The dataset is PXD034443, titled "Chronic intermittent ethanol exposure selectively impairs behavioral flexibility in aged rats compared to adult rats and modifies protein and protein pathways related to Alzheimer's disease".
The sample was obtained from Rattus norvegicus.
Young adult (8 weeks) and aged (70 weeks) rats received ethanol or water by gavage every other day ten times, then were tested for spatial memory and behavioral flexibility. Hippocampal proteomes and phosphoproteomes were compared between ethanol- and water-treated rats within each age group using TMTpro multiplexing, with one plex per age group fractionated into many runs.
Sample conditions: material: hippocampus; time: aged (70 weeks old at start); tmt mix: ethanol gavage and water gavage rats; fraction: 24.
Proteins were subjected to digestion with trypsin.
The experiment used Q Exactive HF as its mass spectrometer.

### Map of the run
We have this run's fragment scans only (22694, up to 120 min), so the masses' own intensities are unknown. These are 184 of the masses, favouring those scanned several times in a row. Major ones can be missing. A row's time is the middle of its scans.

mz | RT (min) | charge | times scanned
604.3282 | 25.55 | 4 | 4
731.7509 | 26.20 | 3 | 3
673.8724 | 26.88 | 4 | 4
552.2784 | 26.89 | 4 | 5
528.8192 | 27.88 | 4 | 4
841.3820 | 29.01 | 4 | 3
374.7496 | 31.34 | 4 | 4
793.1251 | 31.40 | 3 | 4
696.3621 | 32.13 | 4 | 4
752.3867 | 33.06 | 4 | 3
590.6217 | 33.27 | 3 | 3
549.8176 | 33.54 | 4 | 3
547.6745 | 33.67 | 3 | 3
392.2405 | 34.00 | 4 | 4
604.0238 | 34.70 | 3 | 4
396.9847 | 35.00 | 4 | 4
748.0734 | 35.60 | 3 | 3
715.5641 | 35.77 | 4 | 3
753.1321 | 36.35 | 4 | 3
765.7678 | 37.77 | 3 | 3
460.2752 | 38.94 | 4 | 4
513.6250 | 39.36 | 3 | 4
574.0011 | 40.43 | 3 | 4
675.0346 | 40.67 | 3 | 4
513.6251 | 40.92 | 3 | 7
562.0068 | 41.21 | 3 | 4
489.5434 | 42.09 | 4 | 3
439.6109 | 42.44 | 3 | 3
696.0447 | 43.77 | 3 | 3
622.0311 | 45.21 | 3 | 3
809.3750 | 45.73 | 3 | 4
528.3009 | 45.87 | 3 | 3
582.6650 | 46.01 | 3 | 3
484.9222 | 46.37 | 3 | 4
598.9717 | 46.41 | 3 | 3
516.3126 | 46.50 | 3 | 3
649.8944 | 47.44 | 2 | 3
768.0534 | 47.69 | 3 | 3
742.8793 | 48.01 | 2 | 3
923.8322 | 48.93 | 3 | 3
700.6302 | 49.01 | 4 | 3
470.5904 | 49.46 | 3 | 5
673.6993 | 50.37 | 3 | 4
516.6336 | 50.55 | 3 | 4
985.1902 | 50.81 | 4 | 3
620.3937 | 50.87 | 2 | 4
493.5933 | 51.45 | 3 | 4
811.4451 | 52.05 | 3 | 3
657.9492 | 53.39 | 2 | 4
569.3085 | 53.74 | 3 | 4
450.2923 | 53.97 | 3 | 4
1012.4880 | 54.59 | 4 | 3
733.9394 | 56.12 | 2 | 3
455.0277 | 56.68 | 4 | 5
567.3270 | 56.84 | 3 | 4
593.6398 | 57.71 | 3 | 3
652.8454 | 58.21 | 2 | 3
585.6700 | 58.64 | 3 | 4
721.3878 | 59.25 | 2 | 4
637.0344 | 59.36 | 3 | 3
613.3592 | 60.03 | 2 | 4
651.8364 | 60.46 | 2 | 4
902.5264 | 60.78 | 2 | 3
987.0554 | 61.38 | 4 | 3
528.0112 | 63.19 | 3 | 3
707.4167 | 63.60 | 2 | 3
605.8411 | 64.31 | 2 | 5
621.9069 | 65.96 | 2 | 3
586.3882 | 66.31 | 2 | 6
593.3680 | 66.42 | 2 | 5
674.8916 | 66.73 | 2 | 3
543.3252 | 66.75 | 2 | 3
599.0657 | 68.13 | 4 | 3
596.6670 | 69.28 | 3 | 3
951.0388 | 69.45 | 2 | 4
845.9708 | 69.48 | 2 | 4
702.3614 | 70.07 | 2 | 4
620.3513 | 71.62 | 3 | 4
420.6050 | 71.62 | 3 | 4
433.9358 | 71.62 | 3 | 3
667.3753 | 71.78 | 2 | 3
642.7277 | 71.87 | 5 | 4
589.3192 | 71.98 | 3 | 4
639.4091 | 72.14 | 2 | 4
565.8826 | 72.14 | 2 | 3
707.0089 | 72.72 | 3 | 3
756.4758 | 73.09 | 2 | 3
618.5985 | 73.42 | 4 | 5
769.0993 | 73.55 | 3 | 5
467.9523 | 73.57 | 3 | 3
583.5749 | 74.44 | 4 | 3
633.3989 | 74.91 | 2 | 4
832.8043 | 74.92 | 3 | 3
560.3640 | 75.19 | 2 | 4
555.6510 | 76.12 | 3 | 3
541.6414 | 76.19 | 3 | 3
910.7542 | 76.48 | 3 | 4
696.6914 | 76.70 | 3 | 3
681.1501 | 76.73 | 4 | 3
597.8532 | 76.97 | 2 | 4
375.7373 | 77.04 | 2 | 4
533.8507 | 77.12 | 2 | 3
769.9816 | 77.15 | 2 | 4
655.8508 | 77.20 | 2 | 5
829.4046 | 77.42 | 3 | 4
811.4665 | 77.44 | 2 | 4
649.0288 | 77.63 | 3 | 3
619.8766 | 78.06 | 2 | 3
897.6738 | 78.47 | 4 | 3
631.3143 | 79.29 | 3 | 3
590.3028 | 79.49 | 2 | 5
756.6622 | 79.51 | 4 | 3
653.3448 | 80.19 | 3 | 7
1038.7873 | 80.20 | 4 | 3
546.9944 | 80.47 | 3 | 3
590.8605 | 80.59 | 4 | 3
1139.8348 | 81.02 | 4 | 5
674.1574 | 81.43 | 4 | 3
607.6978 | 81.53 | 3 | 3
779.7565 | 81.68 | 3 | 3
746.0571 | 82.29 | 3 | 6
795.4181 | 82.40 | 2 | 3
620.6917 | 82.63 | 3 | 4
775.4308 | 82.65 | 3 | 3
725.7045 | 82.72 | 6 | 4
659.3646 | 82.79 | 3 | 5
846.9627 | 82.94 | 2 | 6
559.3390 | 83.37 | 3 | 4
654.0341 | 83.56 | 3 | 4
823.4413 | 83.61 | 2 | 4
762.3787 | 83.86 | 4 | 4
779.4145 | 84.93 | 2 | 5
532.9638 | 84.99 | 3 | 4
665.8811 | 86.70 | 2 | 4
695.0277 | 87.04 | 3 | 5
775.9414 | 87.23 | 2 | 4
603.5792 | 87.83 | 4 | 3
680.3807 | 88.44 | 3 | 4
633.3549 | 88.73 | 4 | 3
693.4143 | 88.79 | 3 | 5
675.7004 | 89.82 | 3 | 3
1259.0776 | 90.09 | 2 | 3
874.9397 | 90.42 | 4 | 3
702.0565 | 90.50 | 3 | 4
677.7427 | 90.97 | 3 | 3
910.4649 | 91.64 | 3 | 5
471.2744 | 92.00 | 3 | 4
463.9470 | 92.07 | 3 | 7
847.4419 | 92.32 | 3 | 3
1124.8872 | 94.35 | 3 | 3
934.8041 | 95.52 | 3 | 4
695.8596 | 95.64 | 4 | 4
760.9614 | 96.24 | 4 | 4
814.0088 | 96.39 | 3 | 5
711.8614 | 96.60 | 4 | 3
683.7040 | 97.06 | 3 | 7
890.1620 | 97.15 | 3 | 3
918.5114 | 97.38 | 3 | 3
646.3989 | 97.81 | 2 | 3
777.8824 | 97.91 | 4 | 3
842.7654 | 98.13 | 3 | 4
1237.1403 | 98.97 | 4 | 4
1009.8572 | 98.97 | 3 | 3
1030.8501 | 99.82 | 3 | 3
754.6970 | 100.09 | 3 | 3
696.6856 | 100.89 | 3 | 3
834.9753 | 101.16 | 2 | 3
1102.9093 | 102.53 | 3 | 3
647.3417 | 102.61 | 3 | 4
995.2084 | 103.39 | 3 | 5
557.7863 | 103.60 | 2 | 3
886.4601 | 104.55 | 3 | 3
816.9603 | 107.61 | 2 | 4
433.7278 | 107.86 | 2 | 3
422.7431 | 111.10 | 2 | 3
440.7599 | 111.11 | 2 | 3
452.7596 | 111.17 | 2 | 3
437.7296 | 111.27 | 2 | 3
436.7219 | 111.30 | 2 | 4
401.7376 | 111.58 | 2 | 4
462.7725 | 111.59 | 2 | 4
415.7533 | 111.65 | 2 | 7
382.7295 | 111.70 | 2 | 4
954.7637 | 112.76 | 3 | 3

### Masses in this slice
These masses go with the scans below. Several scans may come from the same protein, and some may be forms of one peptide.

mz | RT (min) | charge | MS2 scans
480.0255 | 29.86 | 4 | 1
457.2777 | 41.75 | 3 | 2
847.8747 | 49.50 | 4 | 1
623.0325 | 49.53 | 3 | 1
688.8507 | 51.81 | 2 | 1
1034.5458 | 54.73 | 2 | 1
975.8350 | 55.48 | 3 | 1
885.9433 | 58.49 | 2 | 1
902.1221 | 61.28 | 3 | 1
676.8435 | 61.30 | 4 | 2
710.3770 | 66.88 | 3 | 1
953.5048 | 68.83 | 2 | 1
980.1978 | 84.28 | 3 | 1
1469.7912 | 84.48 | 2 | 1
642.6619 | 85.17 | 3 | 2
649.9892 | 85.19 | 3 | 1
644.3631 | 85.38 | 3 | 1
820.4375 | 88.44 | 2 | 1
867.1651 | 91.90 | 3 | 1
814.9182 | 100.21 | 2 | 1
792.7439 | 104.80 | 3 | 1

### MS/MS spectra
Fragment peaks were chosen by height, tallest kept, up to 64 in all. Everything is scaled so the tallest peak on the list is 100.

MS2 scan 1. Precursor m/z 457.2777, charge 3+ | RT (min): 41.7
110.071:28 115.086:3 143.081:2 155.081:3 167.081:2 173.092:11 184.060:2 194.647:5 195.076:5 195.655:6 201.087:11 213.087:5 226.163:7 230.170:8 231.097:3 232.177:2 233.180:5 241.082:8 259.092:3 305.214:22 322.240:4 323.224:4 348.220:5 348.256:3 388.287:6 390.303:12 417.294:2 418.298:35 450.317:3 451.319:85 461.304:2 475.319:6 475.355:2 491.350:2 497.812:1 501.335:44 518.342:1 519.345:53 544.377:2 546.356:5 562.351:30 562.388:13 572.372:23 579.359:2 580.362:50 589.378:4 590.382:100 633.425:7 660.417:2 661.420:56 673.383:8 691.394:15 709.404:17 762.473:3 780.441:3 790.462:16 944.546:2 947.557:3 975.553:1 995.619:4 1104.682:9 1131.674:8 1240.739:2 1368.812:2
Possible peptides:
1. (tmtpro)-LATAEEK(tmtpro) 40%
Matched peaks: y1 (451.319), y1^2 (226.163), y2 (580.362), y3 (709.404), y4 (780.441), b1 (418.298), b3 (590.382), b4 (661.420), b5 (790.462), y2-18 (562.351), y3-18 (691.394), b3-18 (572.372), a1 (390.303), a3 (562.388), a4 (633.425), int AT-18 (155.081), int AT (173.092), int AE (201.087), int EE-28 (231.097), int EE-18 (241.082), int EE (259.092), whole tag (305.214)

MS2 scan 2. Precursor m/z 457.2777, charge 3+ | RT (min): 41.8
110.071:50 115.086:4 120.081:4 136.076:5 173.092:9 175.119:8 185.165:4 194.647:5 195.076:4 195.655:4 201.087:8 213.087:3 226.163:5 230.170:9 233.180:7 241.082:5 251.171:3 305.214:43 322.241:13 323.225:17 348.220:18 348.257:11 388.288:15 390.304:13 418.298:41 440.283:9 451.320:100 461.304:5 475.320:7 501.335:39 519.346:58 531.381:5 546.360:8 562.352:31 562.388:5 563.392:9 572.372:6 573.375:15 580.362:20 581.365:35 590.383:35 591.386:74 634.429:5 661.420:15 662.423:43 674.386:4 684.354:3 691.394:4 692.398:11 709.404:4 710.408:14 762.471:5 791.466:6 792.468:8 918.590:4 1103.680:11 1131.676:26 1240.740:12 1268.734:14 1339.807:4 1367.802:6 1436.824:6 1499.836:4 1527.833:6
Possible peptides:
1. (tmtpro)-LAATEEK(tmtpro) 30%
2. (tmtpro)-LATAEEK(tmtpro) 15%
Matched peaks for the leading candidate: y1 (451.320), y1^2 (226.163), y2 (580.362), y3 (709.404), b1 (418.298), b4 (661.420), y2-18 (562.352), y3-18 (691.394), a1 (390.304), whole tag (305.214)

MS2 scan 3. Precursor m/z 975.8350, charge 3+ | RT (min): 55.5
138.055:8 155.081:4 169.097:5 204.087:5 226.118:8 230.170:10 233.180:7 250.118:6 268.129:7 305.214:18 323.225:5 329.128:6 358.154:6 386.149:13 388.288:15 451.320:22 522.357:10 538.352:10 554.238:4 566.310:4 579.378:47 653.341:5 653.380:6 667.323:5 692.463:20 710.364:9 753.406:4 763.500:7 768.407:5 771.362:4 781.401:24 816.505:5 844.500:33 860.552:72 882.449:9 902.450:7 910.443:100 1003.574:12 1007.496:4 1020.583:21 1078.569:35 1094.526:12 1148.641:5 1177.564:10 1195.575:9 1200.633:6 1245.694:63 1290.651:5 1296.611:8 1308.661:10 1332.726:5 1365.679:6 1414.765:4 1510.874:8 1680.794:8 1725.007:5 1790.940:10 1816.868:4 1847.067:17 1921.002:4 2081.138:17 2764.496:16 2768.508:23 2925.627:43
Possible peptides:
1. (tmtpro)-SSSSGAEPSTLGGGGGSPGAC(cam)PALGAK(tmtpro) 99%
Matched peaks: y1 (451.320), y2 (522.357), y3 (579.378), y4 (692.463), y5 (763.500), y6 (860.552), y7 (1020.583), y9 (1148.641), y10 (1245.694), y11 (1332.726), b3 (566.310), b4 (653.341), b5 (710.364), b6 (781.401), b7 (910.443), b8 (1007.496), b9 (1094.526), b10 (1195.575), b11 (1308.661), b12 (1365.679), b17 (1680.794), b10-18 (1177.564), b11-18 (1290.651), b19-18 (1816.868), a6 (753.406), a7 (882.449), int PG (155.081), int PA (169.097), int PGA (226.118), int AC(cam)P (329.128), int PGAC(cam) (386.149), int PGAC(cam)PA (554.238), whole tag (305.214)

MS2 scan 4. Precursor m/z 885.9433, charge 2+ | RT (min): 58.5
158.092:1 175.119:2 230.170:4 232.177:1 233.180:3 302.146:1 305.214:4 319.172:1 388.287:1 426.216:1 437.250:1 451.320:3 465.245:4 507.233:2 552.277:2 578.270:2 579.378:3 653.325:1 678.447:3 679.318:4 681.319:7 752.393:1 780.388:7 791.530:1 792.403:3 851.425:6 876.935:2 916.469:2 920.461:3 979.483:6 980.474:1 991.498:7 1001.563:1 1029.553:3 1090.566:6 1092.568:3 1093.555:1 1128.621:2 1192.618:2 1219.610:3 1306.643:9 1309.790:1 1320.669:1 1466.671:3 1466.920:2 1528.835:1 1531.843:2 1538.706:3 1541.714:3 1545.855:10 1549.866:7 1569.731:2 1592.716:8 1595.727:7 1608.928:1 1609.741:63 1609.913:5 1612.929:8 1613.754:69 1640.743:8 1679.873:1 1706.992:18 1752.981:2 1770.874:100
Possible peptides:
1. (tmtpro)-C(cam)SEVAQLTAGMSGR 99%
Matched peaks: y1 (175.119), y3 (319.172), y5 (507.233), y6 (578.270), y7 (679.318), y8 (792.403), y9 (920.461), y10 (991.498), y11 (1090.566), y12 (1219.610), y13 (1306.643), b1 (465.245), b2 (552.277), b3 (681.319), b4 (780.388), b5 (851.425), b6 (979.483), b7 (1092.568), y1-17 (158.092), y3-17 (302.146), a1 (437.250), a3 (653.325), a4 (752.393), precursor-18^2 (876.935), precursor (1770.874), whole tag (305.214)

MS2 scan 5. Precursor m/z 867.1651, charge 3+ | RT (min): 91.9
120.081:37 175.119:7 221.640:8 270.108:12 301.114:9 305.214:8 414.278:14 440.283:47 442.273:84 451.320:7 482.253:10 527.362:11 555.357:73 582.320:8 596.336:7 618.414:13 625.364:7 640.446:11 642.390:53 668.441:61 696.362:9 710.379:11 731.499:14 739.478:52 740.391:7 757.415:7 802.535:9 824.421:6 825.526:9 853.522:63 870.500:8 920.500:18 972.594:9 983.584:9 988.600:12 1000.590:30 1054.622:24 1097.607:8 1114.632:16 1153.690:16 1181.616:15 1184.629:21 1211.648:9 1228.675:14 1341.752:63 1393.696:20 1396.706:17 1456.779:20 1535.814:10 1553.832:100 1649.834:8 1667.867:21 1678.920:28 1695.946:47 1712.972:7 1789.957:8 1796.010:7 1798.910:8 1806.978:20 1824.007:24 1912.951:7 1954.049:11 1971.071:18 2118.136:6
Possible peptides:
1. (tmtpro)-TVLIAADVLPDGPLPQDEK(tmtpro) 90%
Matched peaks: y1 (451.320), y5 (920.500), b3 (618.414), b4 (731.499), b5 (802.535), b7 (988.600), whole tag (305.214)

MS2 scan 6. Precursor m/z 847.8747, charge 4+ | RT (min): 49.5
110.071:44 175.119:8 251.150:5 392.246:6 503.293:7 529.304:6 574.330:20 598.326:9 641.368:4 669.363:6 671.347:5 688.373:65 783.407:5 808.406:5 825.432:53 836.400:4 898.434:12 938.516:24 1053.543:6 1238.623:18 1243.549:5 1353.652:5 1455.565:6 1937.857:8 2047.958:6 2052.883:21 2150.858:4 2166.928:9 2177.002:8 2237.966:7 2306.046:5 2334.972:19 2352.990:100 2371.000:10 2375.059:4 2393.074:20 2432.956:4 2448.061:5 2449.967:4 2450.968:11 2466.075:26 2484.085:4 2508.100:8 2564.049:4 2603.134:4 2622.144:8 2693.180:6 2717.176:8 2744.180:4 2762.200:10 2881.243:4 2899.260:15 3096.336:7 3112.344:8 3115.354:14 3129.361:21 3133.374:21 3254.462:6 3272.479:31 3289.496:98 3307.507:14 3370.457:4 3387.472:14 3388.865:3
Possible peptides: unidentified

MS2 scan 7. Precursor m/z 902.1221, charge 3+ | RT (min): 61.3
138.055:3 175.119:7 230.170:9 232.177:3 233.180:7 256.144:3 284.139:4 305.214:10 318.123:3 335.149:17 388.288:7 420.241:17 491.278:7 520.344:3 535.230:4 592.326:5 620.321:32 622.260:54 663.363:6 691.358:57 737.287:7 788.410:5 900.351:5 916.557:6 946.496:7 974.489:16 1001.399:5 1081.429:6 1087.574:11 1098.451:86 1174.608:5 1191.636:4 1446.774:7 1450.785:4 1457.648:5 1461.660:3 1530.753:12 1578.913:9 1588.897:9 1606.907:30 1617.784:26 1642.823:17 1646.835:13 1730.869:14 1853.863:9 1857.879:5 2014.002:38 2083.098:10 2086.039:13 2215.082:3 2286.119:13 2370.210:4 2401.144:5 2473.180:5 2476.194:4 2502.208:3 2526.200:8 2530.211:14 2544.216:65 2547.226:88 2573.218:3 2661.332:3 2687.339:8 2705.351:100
Possible peptides:
1. (tmtpro)-DAEAPWLSK(tmtpro)PTYDSAEC(cam)R 99%
Matched peaks: y1 (175.119), y2 (335.149), y4 (535.230), y5 (622.260), y6 (737.287), y7 (900.351), y8 (1001.399), y9 (1098.451), y10 (1530.753), y11 (1617.784), y12 (1730.869), y14 (2014.002), b1 (420.241), b2 (491.278), b3 (620.321), b4 (691.358), b5 (788.410), b6 (974.489), b7 (1087.574), b8 (1174.608), b9 (1606.907), b13 (2083.098), b16 (2370.210), y2-17 (318.123), y9-17 (1081.429), b9-18 (1588.897), a3 (592.326), a4 (663.363), a6 (946.496), a9 (1578.913), int PW-28 (256.144), int PW (284.139), int SK(tmtpro) (520.344), int PWLSK(tmtpro) (916.557), whole tag (305.214)

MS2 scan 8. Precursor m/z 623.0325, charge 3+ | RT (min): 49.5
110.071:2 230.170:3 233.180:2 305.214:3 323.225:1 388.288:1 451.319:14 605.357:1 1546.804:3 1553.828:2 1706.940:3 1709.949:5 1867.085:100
Possible peptides:
1. (tmtpro)-IK(tmtpro)VEELENER 60%
Matched peaks: precursor (1867.085), whole tag (305.214)

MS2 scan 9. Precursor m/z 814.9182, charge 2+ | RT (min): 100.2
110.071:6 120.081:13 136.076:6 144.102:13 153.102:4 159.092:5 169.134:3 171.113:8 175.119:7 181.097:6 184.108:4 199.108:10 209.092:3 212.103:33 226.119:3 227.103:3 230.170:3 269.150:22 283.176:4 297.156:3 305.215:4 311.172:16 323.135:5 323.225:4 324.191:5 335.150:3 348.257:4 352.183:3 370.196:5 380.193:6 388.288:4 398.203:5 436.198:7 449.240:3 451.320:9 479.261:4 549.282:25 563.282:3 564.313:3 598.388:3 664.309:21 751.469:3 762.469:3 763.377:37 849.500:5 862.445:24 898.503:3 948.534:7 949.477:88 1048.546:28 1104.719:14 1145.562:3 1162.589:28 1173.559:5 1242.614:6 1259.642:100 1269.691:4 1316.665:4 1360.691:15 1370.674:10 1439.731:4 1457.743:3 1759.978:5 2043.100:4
Possible peptides: no peptide assigned

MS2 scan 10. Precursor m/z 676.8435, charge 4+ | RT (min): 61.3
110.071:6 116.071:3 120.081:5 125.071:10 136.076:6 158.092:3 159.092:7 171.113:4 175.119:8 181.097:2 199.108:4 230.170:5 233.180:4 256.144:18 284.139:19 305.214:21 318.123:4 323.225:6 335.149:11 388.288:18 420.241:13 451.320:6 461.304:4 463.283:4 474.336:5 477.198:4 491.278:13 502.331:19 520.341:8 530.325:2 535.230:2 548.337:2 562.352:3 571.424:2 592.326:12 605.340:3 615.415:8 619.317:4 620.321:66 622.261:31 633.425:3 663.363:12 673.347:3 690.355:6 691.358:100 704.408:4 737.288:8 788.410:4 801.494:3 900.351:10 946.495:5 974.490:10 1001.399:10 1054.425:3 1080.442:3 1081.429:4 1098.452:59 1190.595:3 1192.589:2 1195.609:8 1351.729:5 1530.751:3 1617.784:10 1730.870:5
Same neutral mass as scan 7, at another charge and at about the same time. The peaks in common include scan 7's y5, y6, y7, y8, y9, y10, y11 and y12.
Possible peptides:
1. (tmtpro)-DAEAPWLSK(tmtpro)PTYDSAEC(cam)R 99%
Matched peaks: y1 (175.119), y2 (335.149), y4 (535.230), y5 (622.261), y6 (737.288), y7 (900.351), y8 (1001.399), y9 (1098.452), y10 (1530.751), y11 (1617.784), y12 (1730.870), b1 (420.241), b2 (491.278), b3 (620.321), b4 (691.358), b5 (788.410), b6 (974.490), y1-17 (158.092), y2-17 (318.123), y9-18 (1080.442), y9-17 (1081.429), b4-18 (673.347), a2 (463.283), a3 (592.326), a4 (663.363), a6 (946.495), int PT-28 (171.113), int PT-18 (181.097), int PT (199.108), int PW-28 (256.144), int PW (284.139), int PTYD (477.198), int SK(tmtpro)-18 (502.331), int SK(tmtpro) (520.341), int LSK(tmtpro)-18 (615.415), int LSK(tmtpro) (633.425), immonium Y (136.076), immonium W (159.092), whole tag (305.214)

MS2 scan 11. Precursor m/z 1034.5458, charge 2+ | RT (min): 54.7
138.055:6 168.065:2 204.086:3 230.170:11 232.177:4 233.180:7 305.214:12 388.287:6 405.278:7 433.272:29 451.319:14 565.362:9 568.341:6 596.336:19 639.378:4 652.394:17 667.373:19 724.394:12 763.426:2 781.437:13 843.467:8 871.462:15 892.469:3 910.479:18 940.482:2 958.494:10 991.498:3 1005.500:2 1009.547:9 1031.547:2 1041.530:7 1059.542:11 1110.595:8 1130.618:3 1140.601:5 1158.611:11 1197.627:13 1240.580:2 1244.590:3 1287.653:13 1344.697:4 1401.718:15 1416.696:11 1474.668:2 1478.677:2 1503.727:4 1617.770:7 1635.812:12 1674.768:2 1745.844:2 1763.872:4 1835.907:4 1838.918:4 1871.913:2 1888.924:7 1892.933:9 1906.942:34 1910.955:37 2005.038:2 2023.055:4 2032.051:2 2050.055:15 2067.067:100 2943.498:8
Possible peptides:
1. (tmtpro)-QYAGFSTVEESNK(tmtpro) 99%
Matched peaks: y1 (451.319), y2 (565.362), y3 (652.394), y4 (781.437), y5 (910.479), y6 (1009.547), y7 (1110.595), y8 (1197.627), y9 (1344.697), y10 (1401.718), y12 (1635.812), b1 (433.272), b2 (596.336), b3 (667.373), b4 (724.394), b5 (871.462), b6 (958.494), b7 (1059.542), b8 (1158.611), b9 (1287.653), b10 (1416.696), b11 (1503.727), b12 (1617.770), y4-18 (763.426), y5-18 (892.469), b6-18 (940.482), b7-18 (1041.530), b8-18 (1140.601), a1 (405.278), a2 (568.341), a3 (639.378), a5 (843.467), a7 (1031.547), a8 (1130.618), whole tag (305.214)

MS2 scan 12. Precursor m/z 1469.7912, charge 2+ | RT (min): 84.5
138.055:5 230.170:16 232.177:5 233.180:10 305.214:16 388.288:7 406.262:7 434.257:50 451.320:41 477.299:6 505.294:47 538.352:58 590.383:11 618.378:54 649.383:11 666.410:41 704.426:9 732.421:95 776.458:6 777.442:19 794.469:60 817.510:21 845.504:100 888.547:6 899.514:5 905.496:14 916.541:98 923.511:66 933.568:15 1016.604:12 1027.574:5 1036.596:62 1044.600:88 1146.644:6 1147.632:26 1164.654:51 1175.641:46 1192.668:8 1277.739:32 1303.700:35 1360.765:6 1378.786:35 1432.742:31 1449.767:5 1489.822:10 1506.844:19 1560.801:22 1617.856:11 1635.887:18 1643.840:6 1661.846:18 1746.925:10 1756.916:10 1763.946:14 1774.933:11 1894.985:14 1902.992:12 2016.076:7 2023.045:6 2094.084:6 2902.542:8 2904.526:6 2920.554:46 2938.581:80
Possible peptides:
1. (tmtpro)-EALNLAQMQEQTLQLEQQSK(tmtpro) 99%
Matched peaks: y1 (451.320), y2 (538.352), y3 (666.410), y4 (794.469), y5 (923.511), y6 (1036.596), y7 (1164.654), y8 (1277.739), y9 (1378.786), y10 (1506.844), y11 (1635.887), y12 (1763.946), y13 (1894.985), y14 (2023.045), y15 (2094.084), b1 (434.257), b2 (505.294), b3 (618.378), b4 (732.421), b5 (845.504), b6 (916.541), b7 (1044.600), b8 (1175.641), b9 (1303.700), b10 (1432.742), b11 (1560.801), b12 (1661.846), b13 (1774.933), b14 (1902.992), b15 (2016.076), y3-17 (649.383), y4-18 (776.458), y4-17 (777.442), y5-18 (905.496), y7-18 (1146.644), y7-17 (1147.632), y9-18 (1360.765), y10-17 (1489.822), y12-17 (1746.925), b6-17 (899.514), b7-17 (1027.574), b12-18 (1643.840), b13-18 (1756.916), a1 (406.262), a2 (477.299), a3 (590.383), a4 (704.426), a5 (817.510), a6 (888.547), a7 (1016.604), precursor (2938.581), whole tag (305.214)

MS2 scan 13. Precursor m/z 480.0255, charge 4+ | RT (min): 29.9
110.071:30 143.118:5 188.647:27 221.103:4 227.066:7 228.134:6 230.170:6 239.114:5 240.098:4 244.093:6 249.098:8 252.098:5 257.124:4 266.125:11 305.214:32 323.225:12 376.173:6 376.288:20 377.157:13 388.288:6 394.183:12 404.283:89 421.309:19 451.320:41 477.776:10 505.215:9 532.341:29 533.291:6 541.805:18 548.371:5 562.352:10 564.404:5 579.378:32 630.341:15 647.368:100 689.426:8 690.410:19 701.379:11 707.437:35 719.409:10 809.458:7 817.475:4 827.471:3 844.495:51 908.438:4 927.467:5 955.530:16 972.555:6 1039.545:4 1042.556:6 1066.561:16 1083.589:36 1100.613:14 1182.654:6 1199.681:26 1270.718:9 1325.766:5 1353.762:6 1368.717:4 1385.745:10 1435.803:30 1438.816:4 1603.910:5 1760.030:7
Possible peptides:
1. (tmtpro)-VQDAVQQHQQK(tmtpro) 99%
Matched peaks: y1 (451.320), y2 (579.378), y3 (707.437), y4 (844.495), y5 (972.555), y6 (1100.613), y7 (1199.681), y8 (1270.718), y9 (1385.745), b1 (404.283), b2 (532.341), b3 (647.368), b5 (817.475), y2-17 (562.352), y3-18 (689.426), y3-17 (690.410), y4-17 (827.471), y5-17 (955.530), y6-17 (1083.589), y7-17 (1182.654), y9-17 (1368.717), b3-17 (630.341), b4-17 (701.379), a1 (376.288), int VQ (228.134), int QD (244.093), int QQ (257.124), int QH (266.125), int QQH (394.183), immonium H (110.071), whole tag (305.214)

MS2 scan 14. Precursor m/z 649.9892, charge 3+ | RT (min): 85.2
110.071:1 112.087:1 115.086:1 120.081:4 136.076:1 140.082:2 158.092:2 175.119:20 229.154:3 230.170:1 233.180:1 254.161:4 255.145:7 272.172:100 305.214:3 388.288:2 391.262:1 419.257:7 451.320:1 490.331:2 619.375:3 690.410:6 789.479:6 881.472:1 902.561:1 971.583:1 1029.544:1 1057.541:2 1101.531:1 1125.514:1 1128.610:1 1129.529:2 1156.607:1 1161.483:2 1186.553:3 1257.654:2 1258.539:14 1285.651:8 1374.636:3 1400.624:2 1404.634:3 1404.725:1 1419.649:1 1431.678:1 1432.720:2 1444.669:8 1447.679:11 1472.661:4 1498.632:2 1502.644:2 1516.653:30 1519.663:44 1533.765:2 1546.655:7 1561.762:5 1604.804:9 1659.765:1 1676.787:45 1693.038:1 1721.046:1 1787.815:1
Possible peptides: unknown

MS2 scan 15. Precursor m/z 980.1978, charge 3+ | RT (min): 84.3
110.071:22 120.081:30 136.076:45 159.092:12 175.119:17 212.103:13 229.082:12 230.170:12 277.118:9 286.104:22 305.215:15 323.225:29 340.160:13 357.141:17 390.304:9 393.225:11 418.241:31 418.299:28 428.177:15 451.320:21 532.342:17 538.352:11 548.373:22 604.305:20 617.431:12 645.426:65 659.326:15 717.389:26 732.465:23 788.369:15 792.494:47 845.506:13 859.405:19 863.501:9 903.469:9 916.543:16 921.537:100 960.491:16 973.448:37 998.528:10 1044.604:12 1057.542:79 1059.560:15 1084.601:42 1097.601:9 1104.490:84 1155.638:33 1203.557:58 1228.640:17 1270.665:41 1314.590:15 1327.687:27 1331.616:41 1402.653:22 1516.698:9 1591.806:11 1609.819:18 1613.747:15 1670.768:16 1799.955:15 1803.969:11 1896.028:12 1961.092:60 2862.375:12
The same neutral mass as scan 12, in a different charge state and at about the same time. The peaks in common include that scan's b5, b6, b7, y1 and y2.
Possible peptides:
1. (tmtpro)-EALNLAQMQEQTLQLEQQSK(tmtpro) 75%
Matched peaks: y1 (451.320), y2 (538.352), b5 (845.506), b6 (916.543), b7 (1044.604), whole tag (305.215)

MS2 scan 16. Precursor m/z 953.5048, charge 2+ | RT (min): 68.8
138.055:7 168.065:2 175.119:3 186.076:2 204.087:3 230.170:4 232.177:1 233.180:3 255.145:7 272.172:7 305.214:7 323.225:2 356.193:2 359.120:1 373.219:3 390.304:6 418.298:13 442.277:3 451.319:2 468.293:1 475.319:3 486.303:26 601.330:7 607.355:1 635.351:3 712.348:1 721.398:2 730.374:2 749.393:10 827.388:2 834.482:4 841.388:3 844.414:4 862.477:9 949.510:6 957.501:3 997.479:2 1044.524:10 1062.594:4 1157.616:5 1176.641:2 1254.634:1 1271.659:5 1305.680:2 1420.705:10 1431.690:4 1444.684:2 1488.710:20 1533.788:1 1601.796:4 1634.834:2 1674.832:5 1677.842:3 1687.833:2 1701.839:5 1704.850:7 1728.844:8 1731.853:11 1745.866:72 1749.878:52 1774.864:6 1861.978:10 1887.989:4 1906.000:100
Possible peptides:
1. (tmtpro)-LGC(cam)NISINEDITPR 99%
Matched peaks: y1 (175.119), y2 (272.172), y3 (373.219), y4 (486.303), y5 (601.330), y6 (730.374), y7 (844.414), y8 (957.501), y9 (1044.524), y10 (1157.616), y11 (1271.659), y12 (1431.690), y13 (1488.710), b1 (418.298), b2 (475.319), b3 (635.351), b4 (749.393), b5 (862.477), b6 (949.510), b7 (1062.594), b8 (1176.641), b9 (1305.680), b10 (1420.705), b11 (1533.788), b12 (1634.834), y2-17 (255.145), y3-17 (356.193), y4-18 (468.293), y7-17 (827.388), y11-17 (1254.634), a1 (390.304), a3 (607.355), a4 (721.398), a5 (834.482), precursor (1906.000), int NED (359.120), whole tag (305.214)

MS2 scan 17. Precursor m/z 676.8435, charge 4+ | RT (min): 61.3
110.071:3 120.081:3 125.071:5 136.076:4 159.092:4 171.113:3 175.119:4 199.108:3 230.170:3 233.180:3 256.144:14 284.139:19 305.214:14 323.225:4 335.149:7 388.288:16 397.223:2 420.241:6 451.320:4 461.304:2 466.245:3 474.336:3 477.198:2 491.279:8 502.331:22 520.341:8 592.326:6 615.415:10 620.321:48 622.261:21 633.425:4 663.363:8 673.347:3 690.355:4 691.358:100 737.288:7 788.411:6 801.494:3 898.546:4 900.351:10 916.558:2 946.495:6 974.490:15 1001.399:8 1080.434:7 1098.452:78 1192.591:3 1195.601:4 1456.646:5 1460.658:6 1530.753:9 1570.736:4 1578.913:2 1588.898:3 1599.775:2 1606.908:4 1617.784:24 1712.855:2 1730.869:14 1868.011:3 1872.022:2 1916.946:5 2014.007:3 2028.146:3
Same precursor as scan 10 and at about the same time. The peaks in common include that scan's y5, y6, y7, y8, y9, y10, y11 and y12.
Possible peptides:
1. (tmtpro)-DAEAPWLSK(tmtpro)PTYDSAEC(cam)R 99%
Matched peaks: y1 (175.119), y2 (335.149), y5 (622.261), y6 (737.288), y7 (900.351), y8 (1001.399), y9 (1098.452), y10 (1530.753), y11 (1617.784), y12 (1730.869), y13 (1916.946), y14 (2014.007), b1 (420.241), b2 (491.279), b3 (620.321), b4 (691.358), b5 (788.411), b6 (974.490), b9 (1606.908), y9-18 (1080.434), y11-18 (1599.775), y12-18 (1712.855), b4-18 (673.347), b9-18 (1588.898), a3 (592.326), a4 (663.363), a6 (946.495), a9 (1578.913), int PT-28 (171.113), int PT (199.108), int PW-28 (256.144), int PW (284.139), int PWL (397.223), int PTYD (477.198), int SK(tmtpro)-18 (502.331), int SK(tmtpro) (520.341), int LSK(tmtpro)-18 (615.415), int LSK(tmtpro) (633.425), int PWLSK(tmtpro) (916.558), immonium Y (136.076), immonium W (159.092), whole tag (305.214)

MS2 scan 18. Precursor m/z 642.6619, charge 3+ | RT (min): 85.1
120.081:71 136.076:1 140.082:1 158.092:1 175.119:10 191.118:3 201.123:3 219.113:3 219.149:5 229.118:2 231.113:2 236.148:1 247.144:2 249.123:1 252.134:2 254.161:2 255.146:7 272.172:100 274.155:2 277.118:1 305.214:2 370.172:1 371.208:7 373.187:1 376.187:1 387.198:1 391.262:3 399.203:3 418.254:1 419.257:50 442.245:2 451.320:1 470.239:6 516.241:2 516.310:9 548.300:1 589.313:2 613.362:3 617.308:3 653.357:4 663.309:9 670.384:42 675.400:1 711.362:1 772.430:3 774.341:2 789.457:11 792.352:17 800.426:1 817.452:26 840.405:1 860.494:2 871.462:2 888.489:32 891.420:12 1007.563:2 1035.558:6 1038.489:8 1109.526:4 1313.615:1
Possible peptides:
1. (tmtpro)-NPPGFAFVEFEDPR 99%
Matched peaks: y1 (175.119), y2 (272.172), y3 (387.198), y4 (516.241), y5 (663.309), y6 (792.352), y7 (891.420), y8 (1038.489), y9 (1109.526), y11 (1313.615), b1 (419.257), b2 (516.310), b3 (613.362), b4 (670.384), b5 (817.452), b6 (888.489), b7 (1035.558), y1-17 (158.092), y2-18 (254.161), y2-17 (255.146), y3-17 (370.172), y6-18 (774.341), b4-17 (653.357), b5-17 (800.426), b6-17 (871.462), a1 (391.262), a5 (789.457), a6 (860.494), a7 (1007.563), int FA-28 (191.118), int VE-28 (201.123), int FA (219.113), int FV-28 (219.149), int VE (229.118), int FV (247.144), int EF-28 (249.123), int PPG (252.134), int EF (277.118), int PGFA (373.187), int FVE (376.187), int PPGF (399.203), int PPGFA (470.239), int PPGFAF (617.308), immonium F (120.081), whole tag (305.214)

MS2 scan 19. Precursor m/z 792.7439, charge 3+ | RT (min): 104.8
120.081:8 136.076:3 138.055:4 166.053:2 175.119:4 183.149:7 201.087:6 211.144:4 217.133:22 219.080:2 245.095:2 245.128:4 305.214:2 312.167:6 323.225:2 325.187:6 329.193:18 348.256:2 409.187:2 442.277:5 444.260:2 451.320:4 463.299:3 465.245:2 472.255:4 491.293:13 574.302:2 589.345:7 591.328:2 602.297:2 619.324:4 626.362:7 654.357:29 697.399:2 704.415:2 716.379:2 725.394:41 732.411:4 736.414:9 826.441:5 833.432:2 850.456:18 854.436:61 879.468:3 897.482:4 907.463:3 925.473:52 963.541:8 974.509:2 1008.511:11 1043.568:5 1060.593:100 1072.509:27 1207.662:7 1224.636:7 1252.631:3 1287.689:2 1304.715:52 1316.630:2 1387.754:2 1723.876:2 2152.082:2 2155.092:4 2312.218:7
Possible peptides:
1. (tmtpro)-WYAEAM(ox)PFPLNFFLPGR 99%
Matched peaks: y1 (175.119), y3 (329.193), y4 (442.277), y5 (589.345), y6 (736.414), y7 (850.456), y8 (963.541), y9 (1060.593), y10 (1207.662), y11 (1304.715), b1 (491.293), b2 (654.357), b3 (725.394), b4 (854.436), b5 (925.473), b6 (1072.509), b8 (1316.630), y3-17 (312.167), y7-17 (833.432), y9-17 (1043.568), y11-17 (1287.689), y12-64 (1387.754), b5-18 (907.463), b6-64 (1008.511), b8-64 (1252.631), b12-64 (1723.876), a1 (463.299), a2 (626.362), a3 (697.399), a4 (826.441), a5 (897.482), int PL-28 (183.149), int AE (201.087), int PL (211.144), int PF-28 (217.133), int AM(ox) (219.080), int M(ox)P (245.095), int PF (245.128), int PLN (325.187), int NFF (409.187), int FPLN (472.255), int PLNFF (619.324), int PFPLNF (716.379), int PLNFFL (732.411), immonium F (120.081), immonium Y (136.076), whole tag (305.214)

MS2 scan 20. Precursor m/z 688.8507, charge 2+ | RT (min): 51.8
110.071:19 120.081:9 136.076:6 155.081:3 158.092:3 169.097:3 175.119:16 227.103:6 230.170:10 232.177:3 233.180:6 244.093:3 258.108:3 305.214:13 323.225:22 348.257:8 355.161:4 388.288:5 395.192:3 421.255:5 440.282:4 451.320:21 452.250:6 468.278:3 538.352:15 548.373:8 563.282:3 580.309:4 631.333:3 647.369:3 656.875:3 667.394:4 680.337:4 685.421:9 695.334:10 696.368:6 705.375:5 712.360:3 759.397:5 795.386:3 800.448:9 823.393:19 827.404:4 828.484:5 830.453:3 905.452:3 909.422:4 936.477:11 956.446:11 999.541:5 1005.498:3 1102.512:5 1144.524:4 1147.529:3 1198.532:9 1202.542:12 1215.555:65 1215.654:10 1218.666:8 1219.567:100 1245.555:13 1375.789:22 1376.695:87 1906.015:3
Possible peptides:
1. (tmtpro)-YNNMEFVR 90%
Matched peaks: y1 (175.119), y3 (421.255), y6 (795.386), y7 (909.422), b1 (468.278), b3 (696.368), b4 (827.404), b5 (956.446), y1-17 (158.092), a1 (440.282), precursor-17^2 (680.337), precursor (1376.695), immonium F (120.081), immonium Y (136.076), whole tag (305.214)

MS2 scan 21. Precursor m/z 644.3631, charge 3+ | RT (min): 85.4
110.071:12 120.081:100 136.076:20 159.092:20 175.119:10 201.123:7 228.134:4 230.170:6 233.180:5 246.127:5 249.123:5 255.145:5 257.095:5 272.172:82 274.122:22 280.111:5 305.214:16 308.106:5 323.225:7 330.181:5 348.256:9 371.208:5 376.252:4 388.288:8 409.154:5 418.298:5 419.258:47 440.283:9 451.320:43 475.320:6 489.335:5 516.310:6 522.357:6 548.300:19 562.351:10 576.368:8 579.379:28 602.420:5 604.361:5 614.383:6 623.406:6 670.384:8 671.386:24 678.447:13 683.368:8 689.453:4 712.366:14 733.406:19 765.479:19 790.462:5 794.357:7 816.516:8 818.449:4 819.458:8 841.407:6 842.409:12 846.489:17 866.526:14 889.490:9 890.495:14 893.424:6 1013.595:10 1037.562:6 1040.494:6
Possible peptides:
1. (tmtpro)-AVEEIWFETAK(tmtpro) 99%
Matched peaks: y1 (451.320), y2 (522.357), y3 (623.406), b1 (376.252), b2 (475.320), b3 (604.361), b4 (733.406), b5 (846.489), a1 (348.256), a3 (576.368), immonium F (120.081), immonium W (159.092), whole tag (305.214)

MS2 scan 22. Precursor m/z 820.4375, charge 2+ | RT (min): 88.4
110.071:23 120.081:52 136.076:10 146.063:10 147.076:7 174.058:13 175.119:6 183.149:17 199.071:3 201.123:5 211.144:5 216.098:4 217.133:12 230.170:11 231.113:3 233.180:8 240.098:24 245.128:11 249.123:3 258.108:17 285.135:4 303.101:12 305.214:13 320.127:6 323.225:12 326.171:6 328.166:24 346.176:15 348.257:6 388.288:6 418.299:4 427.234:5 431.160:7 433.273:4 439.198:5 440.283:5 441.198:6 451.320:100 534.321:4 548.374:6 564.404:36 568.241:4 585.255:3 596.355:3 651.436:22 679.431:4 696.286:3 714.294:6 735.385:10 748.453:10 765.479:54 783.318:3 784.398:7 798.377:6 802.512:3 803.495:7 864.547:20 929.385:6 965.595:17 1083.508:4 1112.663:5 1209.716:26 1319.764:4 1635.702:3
Possible peptides:
1. (ac)-MEQPFTVNSLK(tmtpro) 99%
Matched peaks: y1 (451.320), y2 (564.404), y3 (651.436), y4 (765.479), y5 (864.547), y6 (965.595), y7 (1112.663), y8 (1209.716), b1 (174.058), b2 (303.101), b3 (431.160), y4-17 (748.453), y8-18^2 (596.355), y9-18 (1319.764), a1 (146.063), int TV (201.123), int PF-28 (217.133), int FT-18 (231.113), int EQ-18 (240.098), int PF (245.128), int FT (249.123), int EQ (258.108), int PFT-18 (328.166), int PFT (346.176), immonium F (120.081), whole tag (305.214)

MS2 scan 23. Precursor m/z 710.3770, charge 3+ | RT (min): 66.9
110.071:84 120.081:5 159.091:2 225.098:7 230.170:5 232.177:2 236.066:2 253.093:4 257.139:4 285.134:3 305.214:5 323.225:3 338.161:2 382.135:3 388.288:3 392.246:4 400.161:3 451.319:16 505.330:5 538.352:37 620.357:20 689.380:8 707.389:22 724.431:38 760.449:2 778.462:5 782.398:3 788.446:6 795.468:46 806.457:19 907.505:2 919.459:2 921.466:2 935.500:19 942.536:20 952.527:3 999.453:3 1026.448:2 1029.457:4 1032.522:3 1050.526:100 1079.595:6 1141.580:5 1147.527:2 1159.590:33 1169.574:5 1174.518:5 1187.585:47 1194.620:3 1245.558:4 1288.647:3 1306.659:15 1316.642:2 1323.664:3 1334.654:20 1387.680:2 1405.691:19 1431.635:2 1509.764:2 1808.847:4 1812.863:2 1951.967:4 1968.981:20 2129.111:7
Possible peptides:
1. (tmtpro)-NYFFVDPFADASK(tmtpro) 60%
Matched peaks: y1 (451.319), y2 (538.352), y5 (795.468), y6 (942.536), b7 (1187.585), b8 (1334.654), b9 (1405.691), y4-17 (707.389), b7-18 (1169.574), b8-18 (1316.642), b9-18 (1387.680), precursor (2129.111), immonium F (120.081), whole tag (305.214)

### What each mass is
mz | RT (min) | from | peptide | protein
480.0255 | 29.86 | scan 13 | (tmtpro)-VQDAVQQHQQK(tmtpro) | Atad3a
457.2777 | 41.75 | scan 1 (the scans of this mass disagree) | (tmtpro)-LATAEEK(tmtpro) (only a guess) | -
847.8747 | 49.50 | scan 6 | unknown | -
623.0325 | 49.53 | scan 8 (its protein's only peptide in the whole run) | (tmtpro)-IK(tmtpro)VEELENER (uncertain) | Ppfibp2, if the peptide is right (rests on one peptide)
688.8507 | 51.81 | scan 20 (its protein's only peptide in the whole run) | (tmtpro)-YNNMEFVR | Uncharacterized protein KIAA0930 homolog (Q4G008) (rests on one peptide)
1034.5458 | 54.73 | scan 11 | (tmtpro)-QYAGFSTVEESNK(tmtpro) | Mmut
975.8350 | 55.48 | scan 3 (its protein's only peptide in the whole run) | (tmtpro)-SSSSGAEPSTLGGGGGSPGAC(cam)PALGAK(tmtpro) | Rtn3 (rests on one peptide)
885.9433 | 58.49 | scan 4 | (tmtpro)-C(cam)SEVAQLTAGMSGR | Atad3a
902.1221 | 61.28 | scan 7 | (tmtpro)-DAEAPWLSK(tmtpro)PTYDSAEC(cam)R | Eef1d (or a close relative)
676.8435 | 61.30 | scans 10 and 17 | (tmtpro)-DAEAPWLSK(tmtpro)PTYDSAEC(cam)R | Eef1d (or a close relative)
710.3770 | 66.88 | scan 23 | (tmtpro)-NYFFVDPFADASK(tmtpro) (uncertain) | Eif1, if the peptide is right
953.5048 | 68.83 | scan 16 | (tmtpro)-LGC(cam)NISINEDITPR | Stambpl1
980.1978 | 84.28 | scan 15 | (tmtpro)-EALNLAQMQEQTLQLEQQSK(tmtpro) (uncertain) | Atad3a, if the peptide is right
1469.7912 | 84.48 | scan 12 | (tmtpro)-EALNLAQMQEQTLQLEQQSK(tmtpro) | Atad3a
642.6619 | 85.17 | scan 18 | (tmtpro)-NPPGFAFVEFEDPR | Srsf3
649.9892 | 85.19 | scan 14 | unknown | -
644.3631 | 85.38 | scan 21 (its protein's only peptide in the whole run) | (tmtpro)-AVEEIWFETAK(tmtpro) | Hykk (rests on one peptide)
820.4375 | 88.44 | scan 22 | (ac)-MEQPFTVNSLK(tmtpro) | Stambpl1
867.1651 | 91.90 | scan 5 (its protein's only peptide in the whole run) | (tmtpro)-TVLIAADVLPDGPLPQDEK(tmtpro) | Ccdc134 (rests on one peptide)
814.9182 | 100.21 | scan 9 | unknown | -
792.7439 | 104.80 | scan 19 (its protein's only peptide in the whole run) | (tmtpro)-WYAEAM(ox)PFPLNFFLPGR | Mtx1 (rests on one peptide)

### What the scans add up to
- Scans 4, 12 and 13: 3 peptides of ATPase family AAA domain-containing protein 3A (Atad3a, Q3KRE0). These scans cover residues 72-91, 514-527 and 557-567 of its 591 residues. Scan 15 may belong here too.
- Scans 16 and 22: 2 peptides of AMSH-like protease (Stambpl1, B0BMZ5). These scans cover residues 1-11 and 36-49 of its 436 residues.